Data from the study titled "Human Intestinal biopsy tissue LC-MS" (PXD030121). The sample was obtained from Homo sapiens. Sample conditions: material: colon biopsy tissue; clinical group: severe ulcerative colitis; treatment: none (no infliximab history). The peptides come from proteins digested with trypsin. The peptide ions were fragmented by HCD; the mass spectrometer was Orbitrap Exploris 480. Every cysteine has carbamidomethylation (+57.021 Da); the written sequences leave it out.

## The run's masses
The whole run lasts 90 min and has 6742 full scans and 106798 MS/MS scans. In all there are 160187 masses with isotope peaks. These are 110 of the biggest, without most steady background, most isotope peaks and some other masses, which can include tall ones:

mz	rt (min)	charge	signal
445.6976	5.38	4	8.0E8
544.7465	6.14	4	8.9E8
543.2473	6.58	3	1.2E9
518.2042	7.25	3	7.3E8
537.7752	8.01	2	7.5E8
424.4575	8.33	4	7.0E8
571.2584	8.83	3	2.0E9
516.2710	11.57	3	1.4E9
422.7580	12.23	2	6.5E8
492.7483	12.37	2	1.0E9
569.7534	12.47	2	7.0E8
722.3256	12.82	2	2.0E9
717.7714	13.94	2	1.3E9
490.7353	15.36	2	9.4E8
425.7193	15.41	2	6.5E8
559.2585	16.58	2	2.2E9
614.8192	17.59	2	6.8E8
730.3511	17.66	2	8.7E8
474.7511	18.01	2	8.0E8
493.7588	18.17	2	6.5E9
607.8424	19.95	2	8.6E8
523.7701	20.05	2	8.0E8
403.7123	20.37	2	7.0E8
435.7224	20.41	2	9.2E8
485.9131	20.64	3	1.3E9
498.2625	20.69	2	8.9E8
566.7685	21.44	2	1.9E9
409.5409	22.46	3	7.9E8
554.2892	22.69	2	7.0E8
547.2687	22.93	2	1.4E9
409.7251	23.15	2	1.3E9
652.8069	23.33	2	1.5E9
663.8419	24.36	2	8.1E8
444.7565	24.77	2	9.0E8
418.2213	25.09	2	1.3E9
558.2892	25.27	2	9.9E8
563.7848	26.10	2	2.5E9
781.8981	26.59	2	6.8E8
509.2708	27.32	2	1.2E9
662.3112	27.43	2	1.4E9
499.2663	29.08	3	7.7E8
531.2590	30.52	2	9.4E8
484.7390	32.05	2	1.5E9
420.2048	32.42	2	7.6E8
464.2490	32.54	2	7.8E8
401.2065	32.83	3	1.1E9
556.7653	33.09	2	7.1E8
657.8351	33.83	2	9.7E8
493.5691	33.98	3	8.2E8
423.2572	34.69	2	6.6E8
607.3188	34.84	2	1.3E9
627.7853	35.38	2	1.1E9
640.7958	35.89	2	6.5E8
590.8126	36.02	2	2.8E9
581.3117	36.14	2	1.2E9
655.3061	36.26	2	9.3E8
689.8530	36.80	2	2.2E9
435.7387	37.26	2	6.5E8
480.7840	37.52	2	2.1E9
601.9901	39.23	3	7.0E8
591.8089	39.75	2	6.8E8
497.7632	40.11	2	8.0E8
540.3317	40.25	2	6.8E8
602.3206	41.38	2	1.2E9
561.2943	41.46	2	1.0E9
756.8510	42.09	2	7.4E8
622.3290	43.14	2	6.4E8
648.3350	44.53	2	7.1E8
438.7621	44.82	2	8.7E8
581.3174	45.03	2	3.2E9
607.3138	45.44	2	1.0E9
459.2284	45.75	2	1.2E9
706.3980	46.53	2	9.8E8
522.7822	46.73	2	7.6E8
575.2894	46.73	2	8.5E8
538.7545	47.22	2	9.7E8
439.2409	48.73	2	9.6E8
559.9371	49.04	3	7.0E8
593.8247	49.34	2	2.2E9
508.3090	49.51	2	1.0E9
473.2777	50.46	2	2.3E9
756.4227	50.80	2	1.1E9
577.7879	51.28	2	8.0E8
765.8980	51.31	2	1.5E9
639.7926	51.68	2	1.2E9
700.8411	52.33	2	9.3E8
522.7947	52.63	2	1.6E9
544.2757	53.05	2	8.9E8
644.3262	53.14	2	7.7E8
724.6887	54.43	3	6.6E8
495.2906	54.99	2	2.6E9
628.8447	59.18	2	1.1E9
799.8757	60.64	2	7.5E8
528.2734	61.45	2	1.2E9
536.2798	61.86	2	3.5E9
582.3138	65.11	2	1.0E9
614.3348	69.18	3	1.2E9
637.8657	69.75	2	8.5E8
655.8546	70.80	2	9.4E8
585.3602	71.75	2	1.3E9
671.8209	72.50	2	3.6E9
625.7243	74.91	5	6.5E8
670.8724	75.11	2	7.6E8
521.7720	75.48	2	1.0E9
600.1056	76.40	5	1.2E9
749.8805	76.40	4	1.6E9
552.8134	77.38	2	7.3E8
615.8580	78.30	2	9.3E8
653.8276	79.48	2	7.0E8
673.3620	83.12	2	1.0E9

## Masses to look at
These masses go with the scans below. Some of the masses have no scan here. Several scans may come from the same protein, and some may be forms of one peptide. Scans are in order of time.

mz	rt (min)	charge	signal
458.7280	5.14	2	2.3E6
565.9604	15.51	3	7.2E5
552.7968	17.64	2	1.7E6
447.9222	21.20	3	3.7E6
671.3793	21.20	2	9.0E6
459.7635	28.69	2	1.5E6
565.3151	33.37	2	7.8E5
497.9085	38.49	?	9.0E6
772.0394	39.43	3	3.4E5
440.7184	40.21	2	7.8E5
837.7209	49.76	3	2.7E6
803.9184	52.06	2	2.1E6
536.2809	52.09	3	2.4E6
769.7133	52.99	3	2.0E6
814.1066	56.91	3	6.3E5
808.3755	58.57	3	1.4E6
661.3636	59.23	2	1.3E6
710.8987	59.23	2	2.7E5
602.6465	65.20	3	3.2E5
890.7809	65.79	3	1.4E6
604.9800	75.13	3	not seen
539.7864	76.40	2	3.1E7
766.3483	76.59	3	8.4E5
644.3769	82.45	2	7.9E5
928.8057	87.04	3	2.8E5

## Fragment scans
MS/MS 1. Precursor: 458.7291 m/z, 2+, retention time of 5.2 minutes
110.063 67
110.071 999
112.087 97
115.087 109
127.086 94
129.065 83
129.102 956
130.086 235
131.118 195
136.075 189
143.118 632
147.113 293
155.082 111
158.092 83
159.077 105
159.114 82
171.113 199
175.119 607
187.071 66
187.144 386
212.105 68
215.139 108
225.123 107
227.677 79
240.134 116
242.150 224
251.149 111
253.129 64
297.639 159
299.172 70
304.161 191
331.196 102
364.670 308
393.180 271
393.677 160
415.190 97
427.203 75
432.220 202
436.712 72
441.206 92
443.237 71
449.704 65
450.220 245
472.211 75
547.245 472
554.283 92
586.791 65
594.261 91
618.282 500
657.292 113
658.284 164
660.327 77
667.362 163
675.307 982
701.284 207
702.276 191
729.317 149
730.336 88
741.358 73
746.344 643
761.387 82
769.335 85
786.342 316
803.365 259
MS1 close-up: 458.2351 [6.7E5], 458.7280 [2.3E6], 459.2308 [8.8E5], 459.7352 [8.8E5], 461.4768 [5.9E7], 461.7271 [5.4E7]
Best match: AVQADQER, 95%
Protein: Leucine-rich repeat-containing protein 59 (LRRC59, Q96AG4)
Ions assigned: R-NH3 immonium (112.087), a2 (143.118), y1-NH3 (158.092), b2 (171.113), y1 (175.119), b3 (299.172), y2 (304.161), y6-H2O^2 (364.670), y3-NH3 (415.190), y3 (432.220), p-NH3^2 (450.220), y4 (547.245), y5 (618.282), y6-NH3 (729.317), y6 (746.344)

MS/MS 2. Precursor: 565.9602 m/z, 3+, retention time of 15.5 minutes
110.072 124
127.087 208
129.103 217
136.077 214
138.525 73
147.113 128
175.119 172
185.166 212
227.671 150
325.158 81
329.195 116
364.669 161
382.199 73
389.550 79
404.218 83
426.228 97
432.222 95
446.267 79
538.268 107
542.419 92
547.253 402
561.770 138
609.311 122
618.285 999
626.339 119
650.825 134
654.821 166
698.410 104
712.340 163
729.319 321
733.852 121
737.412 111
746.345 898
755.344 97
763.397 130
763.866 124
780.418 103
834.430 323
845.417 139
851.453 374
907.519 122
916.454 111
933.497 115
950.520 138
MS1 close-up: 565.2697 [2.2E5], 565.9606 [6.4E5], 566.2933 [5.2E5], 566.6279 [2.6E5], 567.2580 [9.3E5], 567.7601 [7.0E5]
Relative to scan 1, this peptide measures about 779.42 Da heavier. Shared peaks include that scan's y1, y3, y4, y5 and y6. Shifted by that mass: scan 1's b2 to 950.520 (b8 here).
Best match: VLQHMK(carb)AVQADQER, 90%
Protein: Leucine-rich repeat-containing protein 59 (LRRC59, Q96AG4)
Ions assigned: H immonium (110.072), y1 (175.119), a2 (185.166), y6-H2O^2 (364.669), b6-NH3^2 (382.199), b7^2 (426.228), y3 (432.222), y4 (547.253), b5 (609.311), y5 (618.285), y6-NH3 (729.319), y12-NH3^2 (733.852), y6 (746.345), b6-NH3 (763.397), b6 (780.418), b7-NH3 (834.430), y7 (845.417), b7 (851.453), y8 (916.454), b8-NH3 (933.497), b8 (950.520)

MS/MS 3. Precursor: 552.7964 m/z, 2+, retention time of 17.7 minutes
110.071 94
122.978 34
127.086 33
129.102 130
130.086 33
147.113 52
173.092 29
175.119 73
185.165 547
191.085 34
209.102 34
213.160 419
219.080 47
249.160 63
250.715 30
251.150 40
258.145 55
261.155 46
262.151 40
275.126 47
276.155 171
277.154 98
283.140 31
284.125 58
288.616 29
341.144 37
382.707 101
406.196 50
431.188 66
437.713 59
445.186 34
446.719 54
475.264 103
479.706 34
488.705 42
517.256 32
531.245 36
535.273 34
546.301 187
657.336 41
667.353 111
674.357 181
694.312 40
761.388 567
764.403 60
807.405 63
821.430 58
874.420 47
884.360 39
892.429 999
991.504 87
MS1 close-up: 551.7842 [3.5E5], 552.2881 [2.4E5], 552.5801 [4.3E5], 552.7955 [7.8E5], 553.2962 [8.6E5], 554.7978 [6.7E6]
Best match: LVMSQANVSR, 99%
Protein: Nascent polypeptide-associated complex subunit alpha (NACA, Q13765) (or a close relative)
Ions assigned: y1 (175.119), a2 (185.165), int. MS-CO (191.085), b2 (213.160), int. MS (219.080), y2 (262.151), y8-H2O^2 (437.713), y8^2 (446.719), y4 (475.264), y5 (546.301), y6-NH3 (657.336), y6 (674.357), y7 (761.388), y8-H2O (874.420), y8 (892.429), y9 (991.504)

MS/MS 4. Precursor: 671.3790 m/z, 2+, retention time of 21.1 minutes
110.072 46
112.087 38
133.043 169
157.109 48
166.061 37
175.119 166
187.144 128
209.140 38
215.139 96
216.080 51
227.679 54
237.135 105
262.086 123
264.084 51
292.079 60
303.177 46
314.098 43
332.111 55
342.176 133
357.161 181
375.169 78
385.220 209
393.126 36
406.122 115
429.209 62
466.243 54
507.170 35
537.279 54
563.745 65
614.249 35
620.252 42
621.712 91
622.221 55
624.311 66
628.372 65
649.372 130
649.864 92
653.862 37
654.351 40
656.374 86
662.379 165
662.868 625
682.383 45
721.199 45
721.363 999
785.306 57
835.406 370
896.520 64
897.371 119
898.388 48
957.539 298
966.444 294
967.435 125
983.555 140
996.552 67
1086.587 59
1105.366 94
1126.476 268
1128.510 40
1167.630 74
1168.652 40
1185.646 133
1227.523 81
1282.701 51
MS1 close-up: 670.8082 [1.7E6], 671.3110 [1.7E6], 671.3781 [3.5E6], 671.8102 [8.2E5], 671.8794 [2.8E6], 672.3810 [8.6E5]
Best match: RVEPTVTISPSR, 99%
Protein: HLA class II histocompatibility antigen, DQ beta 1 chain (HLA-DQB1, P01920)
Ions assigned: R-NH3 immonium (112.087), y1-H2O (157.109), y1 (175.119), y3-NH3 (342.176), b3 (385.220), y4-NH3 (429.209), p-H2O^2 (662.379), p-NH3^2 (662.868), b6 (682.383), b8 (896.520), y9 (957.539), b9 (983.555), y10 (1086.587), b11 (1167.630), y11 (1185.646)
Further peaks fit a co-eluting peptide: ITCMNPSAYQR (2+), giving b2 (215.139), y2 (303.177), b3 (375.169), y3 (466.243), y4 (537.279), b5 (620.252), y5 (624.311), y6 (721.363), y7 (835.406), y8 (966.444), y9 (1126.476), y10 (1227.523)

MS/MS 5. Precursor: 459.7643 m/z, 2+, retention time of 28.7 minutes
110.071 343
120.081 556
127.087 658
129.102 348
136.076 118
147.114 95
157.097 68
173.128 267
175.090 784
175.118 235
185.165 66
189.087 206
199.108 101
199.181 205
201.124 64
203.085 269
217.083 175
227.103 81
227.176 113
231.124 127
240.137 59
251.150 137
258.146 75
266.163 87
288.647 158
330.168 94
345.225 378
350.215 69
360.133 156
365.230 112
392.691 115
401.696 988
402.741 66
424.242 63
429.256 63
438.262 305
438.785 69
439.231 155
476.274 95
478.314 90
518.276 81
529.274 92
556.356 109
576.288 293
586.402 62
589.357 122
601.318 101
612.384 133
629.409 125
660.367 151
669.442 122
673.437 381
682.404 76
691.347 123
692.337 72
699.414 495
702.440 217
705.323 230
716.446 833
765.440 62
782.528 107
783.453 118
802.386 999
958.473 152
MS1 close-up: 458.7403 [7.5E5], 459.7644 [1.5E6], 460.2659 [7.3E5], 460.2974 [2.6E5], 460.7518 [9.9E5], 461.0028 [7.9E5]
Best match: AMSK(carb)LGLR, 90%
Protein: Nascent polypeptide-associated complex subunit alpha (NACA, Q13765) (or a close relative)
Ions assigned: a2 (175.090), y1 (175.118), b2 (203.085), y3 (345.225), y6-NH3^2 (350.215), y7^2 (424.242), y5-NH3 (612.384), y5 (629.409), y6-NH3 (699.414), y6 (716.446)

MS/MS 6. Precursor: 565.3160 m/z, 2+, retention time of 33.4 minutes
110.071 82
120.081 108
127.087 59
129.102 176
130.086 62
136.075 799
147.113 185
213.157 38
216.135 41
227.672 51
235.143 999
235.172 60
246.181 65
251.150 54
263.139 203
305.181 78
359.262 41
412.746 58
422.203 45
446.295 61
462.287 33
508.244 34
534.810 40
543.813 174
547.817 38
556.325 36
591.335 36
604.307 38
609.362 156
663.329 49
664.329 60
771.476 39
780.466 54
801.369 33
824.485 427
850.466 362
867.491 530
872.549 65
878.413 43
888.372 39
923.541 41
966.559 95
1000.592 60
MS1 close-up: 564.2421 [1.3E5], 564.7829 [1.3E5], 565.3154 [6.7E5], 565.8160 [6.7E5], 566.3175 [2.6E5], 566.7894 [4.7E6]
Best match: YVSK(carb)YSLVK, 90%
Protein: Protein S100-A16 (S100A16, Q96FQ6)
Ions assigned: y1-H2O (129.102), y1-NH3 (130.086), Y immonium (136.075), y1 (147.113), int. LV (213.157), a2 (235.143), y2 (246.181), b2 (263.139), y5^2 (305.181), y3 (359.262), int. SK(carb)Y (422.203), y4 (446.295), y5 (609.362), y6 (780.466), y7-NH3 (850.466), y7 (867.491), y8 (966.559)

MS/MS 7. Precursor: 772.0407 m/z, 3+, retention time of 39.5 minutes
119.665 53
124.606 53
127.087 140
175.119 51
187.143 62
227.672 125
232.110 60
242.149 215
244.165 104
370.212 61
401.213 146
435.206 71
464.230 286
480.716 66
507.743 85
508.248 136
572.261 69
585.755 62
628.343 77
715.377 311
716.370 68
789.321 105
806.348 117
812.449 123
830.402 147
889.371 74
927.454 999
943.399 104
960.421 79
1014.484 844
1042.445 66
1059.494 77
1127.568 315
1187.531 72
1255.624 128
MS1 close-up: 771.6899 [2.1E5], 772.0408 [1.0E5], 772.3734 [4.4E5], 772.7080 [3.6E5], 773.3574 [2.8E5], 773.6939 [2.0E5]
Best match: IQQDSGCK(carb)VQISPDSGGLPER, 90%
Protein: Far upstream element-binding protein 2 (KHSRP, Q92945)
Ions assigned: y1 (175.119), b2 (242.149), b3 (370.212), y3 (401.213), y9^2 (464.230), b8^2 (480.716), y10^2 (507.743), b5 (572.261), b10-NH3^2 (585.755), y6 (628.343), y7 (715.377), b7 (789.321), y8 (830.402), y9 (927.454), b8-NH3 (943.399), b8 (960.421), y10 (1014.484), b9-NH3 (1042.445), b9 (1059.494), y11 (1127.568), b10 (1187.531), y12 (1255.624)

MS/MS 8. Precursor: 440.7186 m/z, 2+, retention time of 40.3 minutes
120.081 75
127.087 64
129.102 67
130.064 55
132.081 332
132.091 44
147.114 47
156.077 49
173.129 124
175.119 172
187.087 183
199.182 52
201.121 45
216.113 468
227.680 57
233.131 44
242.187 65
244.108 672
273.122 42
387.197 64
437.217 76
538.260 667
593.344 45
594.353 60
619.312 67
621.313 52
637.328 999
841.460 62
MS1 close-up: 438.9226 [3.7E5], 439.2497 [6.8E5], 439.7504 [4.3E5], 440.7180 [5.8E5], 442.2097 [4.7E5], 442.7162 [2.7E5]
Best match: GWVTFDR, 99%
Protein: Serrate RNA effector molecule homolog (SRRT, Q9BXP5)
Ions assigned: F immonium (120.081), y1 (175.119), a2 (216.113), b2 (244.108), y2-NH3 (273.122), y3 (437.217), y4 (538.260), y5-H2O (619.312), y5 (637.328)

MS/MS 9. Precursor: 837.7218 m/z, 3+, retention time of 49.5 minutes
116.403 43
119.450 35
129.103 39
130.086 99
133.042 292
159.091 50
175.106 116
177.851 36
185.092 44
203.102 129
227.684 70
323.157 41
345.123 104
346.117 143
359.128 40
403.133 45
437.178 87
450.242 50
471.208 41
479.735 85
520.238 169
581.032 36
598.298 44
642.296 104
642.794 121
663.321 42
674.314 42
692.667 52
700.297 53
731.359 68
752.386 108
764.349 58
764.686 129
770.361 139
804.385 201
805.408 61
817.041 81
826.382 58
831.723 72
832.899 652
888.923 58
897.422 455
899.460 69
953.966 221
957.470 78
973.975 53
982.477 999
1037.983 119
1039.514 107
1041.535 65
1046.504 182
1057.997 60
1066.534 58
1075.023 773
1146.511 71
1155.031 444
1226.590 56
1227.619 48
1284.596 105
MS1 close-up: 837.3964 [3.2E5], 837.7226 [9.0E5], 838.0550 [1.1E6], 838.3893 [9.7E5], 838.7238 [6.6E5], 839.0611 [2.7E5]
Best match: TTCGQGLEGPWERPPPLDESER, 99%
Protein: Protein phosphatase 1 regulatory subunit 1B (PPP1R1B, Q9UD71)
Ions assigned: C(cam) immonium (133.042), W immonium (159.091), a2 (175.106), b2-H2O (185.092), b2 (203.102), b3-H2O (345.123), int. CGQ (346.117), y4 (520.238), y10^2 (598.298), b7-H2O (700.297), y20^3 (770.361), y13^2 (804.385), p-H2O^3 (831.723), y14^2 (832.899), y15-NH3^2 (888.923), y15^2 (897.422), y16^2 (953.966), y17-NH3^2 (973.975), y17^2 (982.477), y18-NH3^2 (1037.983), y9 (1039.514), y18^2 (1046.504), y19^2 (1075.023), y20-NH3^2 (1146.511), y20^2 (1155.031)

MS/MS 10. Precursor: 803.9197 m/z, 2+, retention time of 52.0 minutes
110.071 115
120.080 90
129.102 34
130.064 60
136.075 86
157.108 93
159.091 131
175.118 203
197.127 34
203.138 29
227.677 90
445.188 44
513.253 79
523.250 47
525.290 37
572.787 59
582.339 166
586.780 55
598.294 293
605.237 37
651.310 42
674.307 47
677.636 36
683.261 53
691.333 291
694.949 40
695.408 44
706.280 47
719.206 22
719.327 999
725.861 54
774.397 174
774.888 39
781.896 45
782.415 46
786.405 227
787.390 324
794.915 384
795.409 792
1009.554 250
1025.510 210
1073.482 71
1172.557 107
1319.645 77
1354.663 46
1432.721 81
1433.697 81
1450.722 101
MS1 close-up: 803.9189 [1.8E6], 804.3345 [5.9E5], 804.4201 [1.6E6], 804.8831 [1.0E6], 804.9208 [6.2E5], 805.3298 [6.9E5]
Best match: RPQTDQAVEFFIR, 99%
Protein: Isoform 2 of Stromal membrane-associated protein 1 (SMAP1, Q8IYB5-2) (or a close relative)
Ions assigned: F immonium (120.080), y1-H2O (157.108), y1 (175.118), b9^2 (513.253), y4 (582.339), b10^2 (586.780), b5 (598.294), b11-H2O^2 (651.310), y12^2 (725.861), p-H2O^2 (794.915), p-NH3^2 (795.409), y8 (1009.554), b9 (1025.510), b10 (1172.557), b11 (1319.645), b12 (1432.721), y12-NH3 (1433.697), y12 (1450.722)

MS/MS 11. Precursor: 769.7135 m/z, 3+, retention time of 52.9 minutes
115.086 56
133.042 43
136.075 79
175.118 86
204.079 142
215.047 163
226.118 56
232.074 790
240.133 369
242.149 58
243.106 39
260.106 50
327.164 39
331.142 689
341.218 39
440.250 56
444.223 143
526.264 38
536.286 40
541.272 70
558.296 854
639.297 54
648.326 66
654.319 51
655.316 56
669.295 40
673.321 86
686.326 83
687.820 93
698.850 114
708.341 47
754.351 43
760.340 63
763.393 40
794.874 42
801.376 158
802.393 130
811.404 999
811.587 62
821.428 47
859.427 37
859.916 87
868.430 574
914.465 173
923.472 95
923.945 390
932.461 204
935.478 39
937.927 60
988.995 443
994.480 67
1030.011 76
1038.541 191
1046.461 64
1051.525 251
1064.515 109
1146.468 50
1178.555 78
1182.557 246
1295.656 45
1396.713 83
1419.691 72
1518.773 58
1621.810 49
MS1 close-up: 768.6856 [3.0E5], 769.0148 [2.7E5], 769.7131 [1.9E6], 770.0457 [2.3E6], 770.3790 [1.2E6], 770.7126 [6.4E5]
Best match: ACVLQNPQTIMHIQDPASQR, 99%
Protein: NAD kinase (NADK, O95544)
Ions assigned: C(cam) immonium (133.042), y1 (175.118), a2 (204.079), int. PQ (226.118), b2 (232.074), int. LQ (242.149), int. QN (243.106), int. CV (260.106), int. PQT (327.164), b3 (331.142), int. VLQ (341.218), int. PQTI (440.250), b4 (444.223), y9^2 (526.264), y5-NH3 (541.272), y5 (558.296), y11^2 (648.326), y6-H2O (655.316), b6-NH3 (669.295), y6 (673.321), b6 (686.326), y12^2 (698.850), y7 (801.376), y14-H2O^2 (802.393), y14^2 (811.404), y15-H2O^2 (859.427), y15-NH3^2 (859.916), y15^2 (868.430), y8 (914.465), b16^2 (923.945), y16^2 (932.461), y17^2 (988.995), b9-H2O (994.480), y18-NH3^2 (1030.011), y18^2 (1038.541), y9 (1051.525), y10 (1182.557), y11 (1295.656), y14 (1621.810)

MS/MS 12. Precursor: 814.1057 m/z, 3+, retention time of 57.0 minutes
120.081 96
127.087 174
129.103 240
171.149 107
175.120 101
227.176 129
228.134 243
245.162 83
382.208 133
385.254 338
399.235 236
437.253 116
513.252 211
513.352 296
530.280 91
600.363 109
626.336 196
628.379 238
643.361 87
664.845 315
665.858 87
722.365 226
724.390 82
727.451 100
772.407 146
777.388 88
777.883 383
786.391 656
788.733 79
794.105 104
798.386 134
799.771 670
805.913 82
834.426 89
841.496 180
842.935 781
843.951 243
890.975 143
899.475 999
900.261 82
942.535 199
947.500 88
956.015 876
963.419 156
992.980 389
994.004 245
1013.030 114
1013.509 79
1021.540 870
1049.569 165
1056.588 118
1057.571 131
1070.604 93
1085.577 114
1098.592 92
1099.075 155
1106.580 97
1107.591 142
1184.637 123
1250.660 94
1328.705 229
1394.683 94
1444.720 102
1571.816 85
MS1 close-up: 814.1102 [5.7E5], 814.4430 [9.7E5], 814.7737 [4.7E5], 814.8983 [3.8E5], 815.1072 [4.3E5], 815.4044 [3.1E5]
Best match: AGVK(carb)MILIQDGSQNTNVDKPLR, 90%
Protein: Far upstream element-binding protein 2 (KHSRP, Q92945)
Ions assigned: y1 (175.120), int. IL (227.176), b3 (228.134), b4-NH3 (382.208), y3 (385.254), b4 (399.235), b5-NH3 (513.252), y4 (513.352), b5 (530.280), b6-NH3 (626.336), y5 (628.379), b6 (643.361), y12^2 (664.845), y13^2 (722.365), y6 (727.451), y14-H2O^2 (777.388), y14-NH3^2 (777.883), y14^2 (786.391), y15-NH3^2 (834.426), y7 (841.496), y15^2 (842.935), y16-NH3^2 (890.975), y16^2 (899.475), y8 (942.535), y17-NH3^2 (947.500), y17^2 (956.015), y18-NH3^2 (1013.030), y18^2 (1021.540), y9 (1056.588), y19-NH3^2 (1098.592), y10 (1184.637), y12 (1328.705)

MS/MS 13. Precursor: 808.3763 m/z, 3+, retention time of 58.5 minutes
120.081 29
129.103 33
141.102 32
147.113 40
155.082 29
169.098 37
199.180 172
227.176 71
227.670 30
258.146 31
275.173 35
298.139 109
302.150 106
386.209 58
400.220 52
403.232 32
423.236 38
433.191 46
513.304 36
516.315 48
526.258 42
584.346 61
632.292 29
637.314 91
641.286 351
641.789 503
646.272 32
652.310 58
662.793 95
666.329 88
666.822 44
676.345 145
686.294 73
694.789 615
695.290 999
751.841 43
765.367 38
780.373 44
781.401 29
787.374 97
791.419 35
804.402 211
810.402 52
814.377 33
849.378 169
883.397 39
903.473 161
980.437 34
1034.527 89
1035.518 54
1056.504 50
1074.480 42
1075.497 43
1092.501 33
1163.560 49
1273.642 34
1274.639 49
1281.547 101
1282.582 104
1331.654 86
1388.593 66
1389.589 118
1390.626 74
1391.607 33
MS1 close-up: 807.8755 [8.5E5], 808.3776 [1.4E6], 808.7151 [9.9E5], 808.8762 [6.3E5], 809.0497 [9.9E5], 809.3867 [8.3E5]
Best match: IANTLACSSSSPAEMVQCLQQK, 90%
Protein: Carboxylesterase 3 (CES3, Q6UWW8)
Ions assigned: y1-H2O (129.103), y1 (147.113), y2-NH3 (258.146), y2 (275.173), int. PAE (298.139), y3-NH3 (386.209), b4 (400.220), y3 (403.232), b5 (513.304), y4 (516.315), b6 (584.346), y11^2 (666.329), y5 (676.345), y6-NH3 (787.374), y6 (804.402), b8-NH3 (814.377), y7 (903.473), y8 (1034.527), b11-H2O (1074.480), b11 (1092.501), y9 (1163.560), y11 (1331.654)

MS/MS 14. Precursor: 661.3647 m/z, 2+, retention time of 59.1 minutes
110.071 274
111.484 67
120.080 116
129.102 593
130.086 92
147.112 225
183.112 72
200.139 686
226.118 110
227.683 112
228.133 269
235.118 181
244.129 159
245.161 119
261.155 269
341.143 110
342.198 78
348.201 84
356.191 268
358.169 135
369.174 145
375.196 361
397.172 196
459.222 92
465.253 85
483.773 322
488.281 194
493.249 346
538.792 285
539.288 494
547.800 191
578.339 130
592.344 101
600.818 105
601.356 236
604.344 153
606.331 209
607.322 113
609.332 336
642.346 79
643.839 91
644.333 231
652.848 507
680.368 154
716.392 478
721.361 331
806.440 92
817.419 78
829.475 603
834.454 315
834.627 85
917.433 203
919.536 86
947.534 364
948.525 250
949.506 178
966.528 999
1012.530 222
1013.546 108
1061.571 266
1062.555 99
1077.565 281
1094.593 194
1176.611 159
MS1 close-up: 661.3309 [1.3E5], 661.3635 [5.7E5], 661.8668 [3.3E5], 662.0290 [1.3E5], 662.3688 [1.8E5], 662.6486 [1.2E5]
Best match: NLQHLDLLNNK, 99%
Protein: Leucine-rich repeat-containing protein 59 (LRRC59, Q96AG4)
Ions assigned: H immonium (110.071), y1-H2O (129.102), y1-NH3 (130.086), y1 (147.112), a2 (200.139), b2 (228.133), y2-NH3 (244.129), y2 (261.155), b3 (356.191), y3-NH3 (358.169), y3 (375.196), a4 (465.253), y8^2 (483.773), y4 (488.281), b4 (493.249), y9-H2O^2 (538.792), y9-NH3^2 (539.288), y9^2 (547.800), a5 (578.339), y10^2 (604.344), b5 (606.331), p-NH3^2 (652.848), y6 (716.392), b6 (721.361), b7-NH3 (817.419), y7 (829.475), b7 (834.454), a8 (919.536), b8 (947.534), y8-H2O (948.525), y8-NH3 (949.506), y8 (966.528), b9 (1061.571), y9-NH3 (1077.565), y9 (1094.593)

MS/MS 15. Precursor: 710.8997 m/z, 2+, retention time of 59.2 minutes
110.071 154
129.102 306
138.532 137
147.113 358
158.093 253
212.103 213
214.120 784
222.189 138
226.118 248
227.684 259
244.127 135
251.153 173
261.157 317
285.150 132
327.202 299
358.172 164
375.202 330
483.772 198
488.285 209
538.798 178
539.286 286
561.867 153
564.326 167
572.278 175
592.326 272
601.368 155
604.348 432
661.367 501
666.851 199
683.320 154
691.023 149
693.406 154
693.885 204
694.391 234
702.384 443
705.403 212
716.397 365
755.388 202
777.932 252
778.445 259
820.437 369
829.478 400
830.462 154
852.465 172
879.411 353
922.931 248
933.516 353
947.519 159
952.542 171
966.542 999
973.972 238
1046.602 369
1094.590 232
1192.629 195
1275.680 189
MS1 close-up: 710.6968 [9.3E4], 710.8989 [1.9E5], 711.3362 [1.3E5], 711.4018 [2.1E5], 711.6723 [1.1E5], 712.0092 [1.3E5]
Relative to scan 14, the neutral mass is about 99.07 Da heavier. The two peak together, so the shorter may have broken off the longer in the ion source. Shared peaks include that scan's y3, y4, y6, y7, y8, y8^2, y9 and y10^2. Shifted by that mass: that scan's b2 to 327.202 (b3 here), b4 to 592.326 (b5 here), b5 to 705.403 (b6 here), b6 to 820.437 (b7 here), b7 to 933.516 (b8 here).
Best match: VNLQHLDLLNNK, 99%
Protein: Leucine-rich repeat-containing protein 59 (LRRC59, Q96AG4)
Ions assigned: H immonium (110.071), y1-H2O (129.102), y1 (147.113), b2 (214.120), y2-NH3 (244.127), int. HL (251.153), y2 (261.157), b3 (327.202), y3-NH3 (358.172), y3 (375.202), y8^2 (483.772), y4 (488.285), y9-H2O^2 (538.798), y9-NH3^2 (539.286), a5 (564.326), b5 (592.326), y5 (601.368), y10^2 (604.348), y11^2 (661.367), p-NH3^2 (702.384), b6 (705.403), y6 (716.397), b7 (820.437), y7 (829.478), b8 (933.516), y8 (966.542), b9 (1046.602), y9 (1094.590)

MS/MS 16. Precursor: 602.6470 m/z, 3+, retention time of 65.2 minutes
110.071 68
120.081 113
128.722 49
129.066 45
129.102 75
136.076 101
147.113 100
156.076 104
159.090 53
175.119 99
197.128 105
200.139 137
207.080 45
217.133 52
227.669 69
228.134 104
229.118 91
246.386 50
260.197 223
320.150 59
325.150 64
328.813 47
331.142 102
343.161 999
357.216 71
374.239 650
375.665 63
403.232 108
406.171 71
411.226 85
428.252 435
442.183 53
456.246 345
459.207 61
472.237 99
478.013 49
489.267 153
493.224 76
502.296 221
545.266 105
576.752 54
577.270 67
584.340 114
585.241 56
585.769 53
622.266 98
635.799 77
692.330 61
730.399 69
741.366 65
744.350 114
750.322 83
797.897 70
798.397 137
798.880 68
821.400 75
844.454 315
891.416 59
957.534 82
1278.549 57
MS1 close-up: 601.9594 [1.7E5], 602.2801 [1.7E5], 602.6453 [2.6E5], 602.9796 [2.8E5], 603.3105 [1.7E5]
Best match: QAMQYQVLNEVVIDR, 99%
Protein: NAD kinase (NADK, O95544)
Ions assigned: Y immonium (136.076), y1 (175.119), int. NEV-H2O (325.150), b3 (331.142), int. NEV (343.161), y3 (403.232), b4-NH3 (442.183), int. VLNE (456.246), b4 (459.207), y4 (502.296), y5-NH3 (584.340), b5 (622.266), y6 (730.399), b6 (750.322), y7 (844.454), y8 (957.534)

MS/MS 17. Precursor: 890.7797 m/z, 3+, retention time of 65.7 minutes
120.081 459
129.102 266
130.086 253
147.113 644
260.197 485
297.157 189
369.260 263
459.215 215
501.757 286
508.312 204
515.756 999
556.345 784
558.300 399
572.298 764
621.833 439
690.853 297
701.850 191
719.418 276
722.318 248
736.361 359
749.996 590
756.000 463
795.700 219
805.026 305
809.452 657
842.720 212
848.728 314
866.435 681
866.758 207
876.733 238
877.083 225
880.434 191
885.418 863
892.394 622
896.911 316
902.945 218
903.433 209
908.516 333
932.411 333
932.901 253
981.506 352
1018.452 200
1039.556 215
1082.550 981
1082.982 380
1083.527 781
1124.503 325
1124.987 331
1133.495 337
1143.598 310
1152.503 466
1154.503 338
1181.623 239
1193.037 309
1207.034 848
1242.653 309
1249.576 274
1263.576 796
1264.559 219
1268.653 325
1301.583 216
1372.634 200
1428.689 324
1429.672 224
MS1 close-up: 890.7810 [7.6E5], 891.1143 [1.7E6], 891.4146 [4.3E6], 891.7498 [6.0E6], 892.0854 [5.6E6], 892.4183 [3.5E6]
Best match: TEALNHHNLLVCSVTDFYPAQIK, 99%
Protein: HLA class II histocompatibility antigen, DQ beta 1 chain (HLA-DQB1, P01920) (or a close relative)
Ions assigned: F immonium (120.081), y1-H2O (129.102), y1-NH3 (130.086), y1 (147.113), y2 (260.197), int. PAQ (297.157), b8^2 (459.215), b9^2 (515.756), y5 (556.345), b10^2 (572.298), b11^2 (621.833), b12^2 (701.850), y6 (719.418), b13-H2O^2 (736.361), b16^2 (902.945), y8 (981.506), y9 (1082.550), b10 (1143.598), y10 (1181.623), b11 (1242.653), y11 (1268.653), y12 (1428.689)

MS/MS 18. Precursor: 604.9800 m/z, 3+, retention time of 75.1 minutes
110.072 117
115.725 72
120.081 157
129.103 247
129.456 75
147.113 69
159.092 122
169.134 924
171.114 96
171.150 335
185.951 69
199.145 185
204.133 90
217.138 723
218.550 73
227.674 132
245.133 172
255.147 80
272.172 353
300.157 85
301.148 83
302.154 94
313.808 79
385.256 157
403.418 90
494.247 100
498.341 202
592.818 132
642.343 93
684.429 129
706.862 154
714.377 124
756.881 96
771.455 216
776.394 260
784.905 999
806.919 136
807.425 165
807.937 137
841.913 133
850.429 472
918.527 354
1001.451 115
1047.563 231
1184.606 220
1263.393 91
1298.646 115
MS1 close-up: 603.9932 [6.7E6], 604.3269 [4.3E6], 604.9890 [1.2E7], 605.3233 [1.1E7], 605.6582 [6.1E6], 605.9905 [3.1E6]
Best match: LMGVNNHEFSWLIPR, 99%
Protein: Carboxylesterase 3 (CES3, Q6UWW8)
Ions assigned: H immonium (110.072), F immonium (120.081), W immonium (159.092), a2 (217.138), b2 (245.133), y2-NH3 (255.147), y2 (272.172), b3 (302.154), y3 (385.256), y4 (498.341), y9^2 (592.818), y5 (684.429), y11^2 (706.862), y6 (771.455), y13-NH3^2 (776.394), y13^2 (784.905), y14-NH3^2 (841.913), y14^2 (850.429), y7 (918.527), y8 (1047.563), y9 (1184.606)

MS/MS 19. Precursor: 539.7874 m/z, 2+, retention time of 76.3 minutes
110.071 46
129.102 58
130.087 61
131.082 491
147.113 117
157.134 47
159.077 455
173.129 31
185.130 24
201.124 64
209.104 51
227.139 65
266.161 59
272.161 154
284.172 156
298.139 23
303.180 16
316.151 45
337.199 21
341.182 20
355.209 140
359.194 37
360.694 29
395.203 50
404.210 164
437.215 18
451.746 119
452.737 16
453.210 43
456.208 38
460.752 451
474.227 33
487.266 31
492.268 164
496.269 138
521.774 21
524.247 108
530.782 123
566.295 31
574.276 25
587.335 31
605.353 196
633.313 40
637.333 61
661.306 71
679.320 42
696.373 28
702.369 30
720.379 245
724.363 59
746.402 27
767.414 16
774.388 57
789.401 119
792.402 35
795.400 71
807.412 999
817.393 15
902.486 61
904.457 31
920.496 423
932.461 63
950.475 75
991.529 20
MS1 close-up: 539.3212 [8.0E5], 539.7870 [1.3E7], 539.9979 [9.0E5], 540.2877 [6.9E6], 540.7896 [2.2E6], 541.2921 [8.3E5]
Best match: ASLKYHMTK, 70%; alternatively SALKYHMTK, 15%
The order of two neighbouring residues is in doubt.
Protein: Zinc finger protein 276 (ZNF276, Q8N554), if the peptide is right
Ions assigned under the best match: H immonium (110.071), y1-H2O (129.102), y1-NH3 (130.087), a2 (131.082), y1 (147.113), b2 (159.077), int. SL-CO (173.129), int. SL (201.124), b3 (272.161), y6-H2O^2 (395.203), y6^2 (404.210), y7-H2O^2 (451.746), y7^2 (460.752), p-H2O^2 (530.782), y5-H2O (661.306), y5 (679.320), y6-H2O (789.401), y6 (807.412), y7-H2O (902.486), y7 (920.496), b8 (932.461)

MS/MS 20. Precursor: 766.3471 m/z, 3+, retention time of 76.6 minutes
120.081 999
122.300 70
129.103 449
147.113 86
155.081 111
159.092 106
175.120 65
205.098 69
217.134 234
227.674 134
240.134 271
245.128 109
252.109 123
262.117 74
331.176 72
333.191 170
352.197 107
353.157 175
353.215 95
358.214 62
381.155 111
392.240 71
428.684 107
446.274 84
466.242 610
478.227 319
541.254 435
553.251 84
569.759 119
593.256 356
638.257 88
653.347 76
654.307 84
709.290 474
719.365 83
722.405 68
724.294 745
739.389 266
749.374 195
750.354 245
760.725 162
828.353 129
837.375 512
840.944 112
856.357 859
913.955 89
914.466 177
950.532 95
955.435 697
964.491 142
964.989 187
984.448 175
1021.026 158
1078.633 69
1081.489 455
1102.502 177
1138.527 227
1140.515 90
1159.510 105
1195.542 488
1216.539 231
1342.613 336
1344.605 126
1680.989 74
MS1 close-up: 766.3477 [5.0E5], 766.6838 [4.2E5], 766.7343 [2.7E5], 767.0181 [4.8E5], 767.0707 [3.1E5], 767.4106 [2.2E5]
Best match: ADHGAEGAFVFGGPFLMDESSR, 99%
Protein: Carboxylesterase 3 (CES3, Q6UWW8)
Ions assigned: F immonium (120.081), int. GP (155.081), y1 (175.120), int. FG (205.098), y2-NH3 (245.128), int. FGG (262.117), y3-H2O (331.176), a4 (353.157), int. PFL (358.214), b4 (381.155), b9^2 (428.684), y4 (478.227), y9^2 (541.254), y10^2 (569.759), y5 (593.256), b7 (638.257), b8 (709.290), y6 (724.294), y7 (837.375), b9 (856.357), b10 (955.435), y8 (984.448), y9 (1081.489), b11 (1102.502), y10 (1138.527), b12 (1159.510), y11 (1195.542), b13 (1216.539), y12 (1342.613)

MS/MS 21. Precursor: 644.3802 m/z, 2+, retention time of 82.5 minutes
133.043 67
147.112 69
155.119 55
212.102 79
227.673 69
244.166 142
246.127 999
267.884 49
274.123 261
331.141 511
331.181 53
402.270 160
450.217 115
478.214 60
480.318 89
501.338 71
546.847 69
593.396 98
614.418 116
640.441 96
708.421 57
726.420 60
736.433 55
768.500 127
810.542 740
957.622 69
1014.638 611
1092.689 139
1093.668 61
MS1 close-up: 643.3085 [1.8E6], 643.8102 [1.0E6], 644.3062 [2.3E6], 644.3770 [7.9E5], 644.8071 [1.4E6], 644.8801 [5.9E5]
Best match: CIGFPVLVALAK, 99%
Protein: Signal peptide peptidase (HM13, Q8TCT9)
Ions assigned: a1 (133.043), y1 (147.112), a2 (246.127), b2 (274.123), b3 (331.141), y4 (402.270), a4 (450.217), b4 (478.214), int. PVLVA (480.318), y5 (501.338), int. PVLVAL (593.396), y6 (614.418), y8 (810.542), y9 (957.622), y10 (1014.638)

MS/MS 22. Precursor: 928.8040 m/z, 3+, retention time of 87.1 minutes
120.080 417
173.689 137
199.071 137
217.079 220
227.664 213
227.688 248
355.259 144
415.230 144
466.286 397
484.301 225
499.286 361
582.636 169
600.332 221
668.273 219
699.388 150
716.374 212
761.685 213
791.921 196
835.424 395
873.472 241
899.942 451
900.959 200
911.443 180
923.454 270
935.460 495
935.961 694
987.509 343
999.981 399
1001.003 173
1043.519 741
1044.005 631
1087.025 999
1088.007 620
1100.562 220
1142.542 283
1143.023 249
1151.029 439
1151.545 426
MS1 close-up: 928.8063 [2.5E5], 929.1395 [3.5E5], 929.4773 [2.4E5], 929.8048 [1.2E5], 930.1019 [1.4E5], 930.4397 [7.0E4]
Best match: (myr)-GSEQSSEAESRPNDLNSSVTPSPAK, 80%
Protein: BLOC-1-related complex subunit 5 (BORCS5, Q969J3), if the peptide is right
Ions assigned: int. SE-H2O (199.071), int. SE (217.079), b2 (355.259), b3-H2O (466.286), b3 (484.301), y5 (499.286), y6 (600.332), b5 (699.388), y15^2 (791.921), y16^2 (835.424), y9 (873.472), y17^2 (899.942), y18^2 (935.460), y18^2 M+1 (935.961), y10 (987.509), b17^2 (999.981), b18^2 (1043.519), y21^2 (1087.025), y22-NH3^2 (1142.542), y22^2 (1151.029)

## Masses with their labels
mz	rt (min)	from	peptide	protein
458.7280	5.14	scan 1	AVQADQER	LRRC59
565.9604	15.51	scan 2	VLQHMK(carb)AVQADQER	LRRC59
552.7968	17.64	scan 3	LVMSQANVSR	NACA (or a close relative)
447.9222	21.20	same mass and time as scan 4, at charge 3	RVEPTVTISPSR	HLA-DQB1
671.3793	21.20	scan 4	RVEPTVTISPSR	HLA-DQB1
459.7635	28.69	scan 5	AMSK(carb)LGLR	NACA (or a close relative)
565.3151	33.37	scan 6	YVSK(carb)YSLVK	S100A16
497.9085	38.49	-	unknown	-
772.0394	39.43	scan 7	IQQDSGCK(carb)VQISPDSGGLPER	KHSRP
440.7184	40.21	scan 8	GWVTFDR	SRRT
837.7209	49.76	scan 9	TTCGQGLEGPWERPPPLDESER	PPP1R1B
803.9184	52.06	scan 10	RPQTDQAVEFFIR	SMAP1 (or a close relative)
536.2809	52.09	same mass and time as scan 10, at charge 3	RPQTDQAVEFFIR	SMAP1 (or a close relative)
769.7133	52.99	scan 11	ACVLQNPQTIMHIQDPASQR	NADK
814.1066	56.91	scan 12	AGVK(carb)MILIQDGSQNTNVDKPLR	KHSRP
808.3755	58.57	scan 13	IANTLACSSSSPAEMVQCLQQK	CES3
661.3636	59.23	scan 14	NLQHLDLLNNK	LRRC59
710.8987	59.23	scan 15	VNLQHLDLLNNK	LRRC59
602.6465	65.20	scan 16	QAMQYQVLNEVVIDR	NADK
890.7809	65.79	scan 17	TEALNHHNLLVCSVTDFYPAQIK	HLA-DQB1 (or a close relative)
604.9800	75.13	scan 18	LMGVNNHEFSWLIPR	CES3
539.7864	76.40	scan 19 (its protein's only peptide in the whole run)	ASLKYHMTK (uncertain)	ZNF276, if the peptide is right (rests on one peptide)
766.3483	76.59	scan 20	ADHGAEGAFVFGGPFLMDESSR	CES3
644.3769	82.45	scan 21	CIGFPVLVALAK	HM13
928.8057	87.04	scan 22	(myr)-GSEQSSEAESRPNDLNSSVTPSPAK (uncertain)	BORCS5, if the peptide is right

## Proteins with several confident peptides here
- Scans 1, 2, 14 and 15: 4 peptides of Leucine-rich repeat-containing protein 59 (LRRC59, Q96AG4). These scans cover residues 85-96 and 144-157 of its 307 residues.
- Scans 3 and 5: 2 peptides of Nascent polypeptide-associated complex subunit alpha (NACA, Q13765). These scans cover residues 79-86 and 183-192 of its 215 residues. Each could also come from a close relative.
- Scans 4 and 17: 2 peptides of HLA class II histocompatibility antigen, DQ beta 1 chain (HLA-DQB1, P01920). These scans cover residues 126-160 of its 261 residues. 1 of the peptides could also come from a close relative.
- Scans 7 and 12: 2 peptides of Far upstream element-binding protein 2 (KHSRP, Q92945). These scans cover residues 170-190 and 263-284 of its 711 residues.
- Scans 11 and 16: 2 peptides of NAD kinase (NADK, O95544). These scans cover residues 78-97 and 276-290 of its 446 residues.
- Scans 13, 18 and 20: 3 peptides of Carboxylesterase 3 (CES3, Q6UWW8). These scans cover residues 275-296, 340-354 and 458-479 of its 571 residues.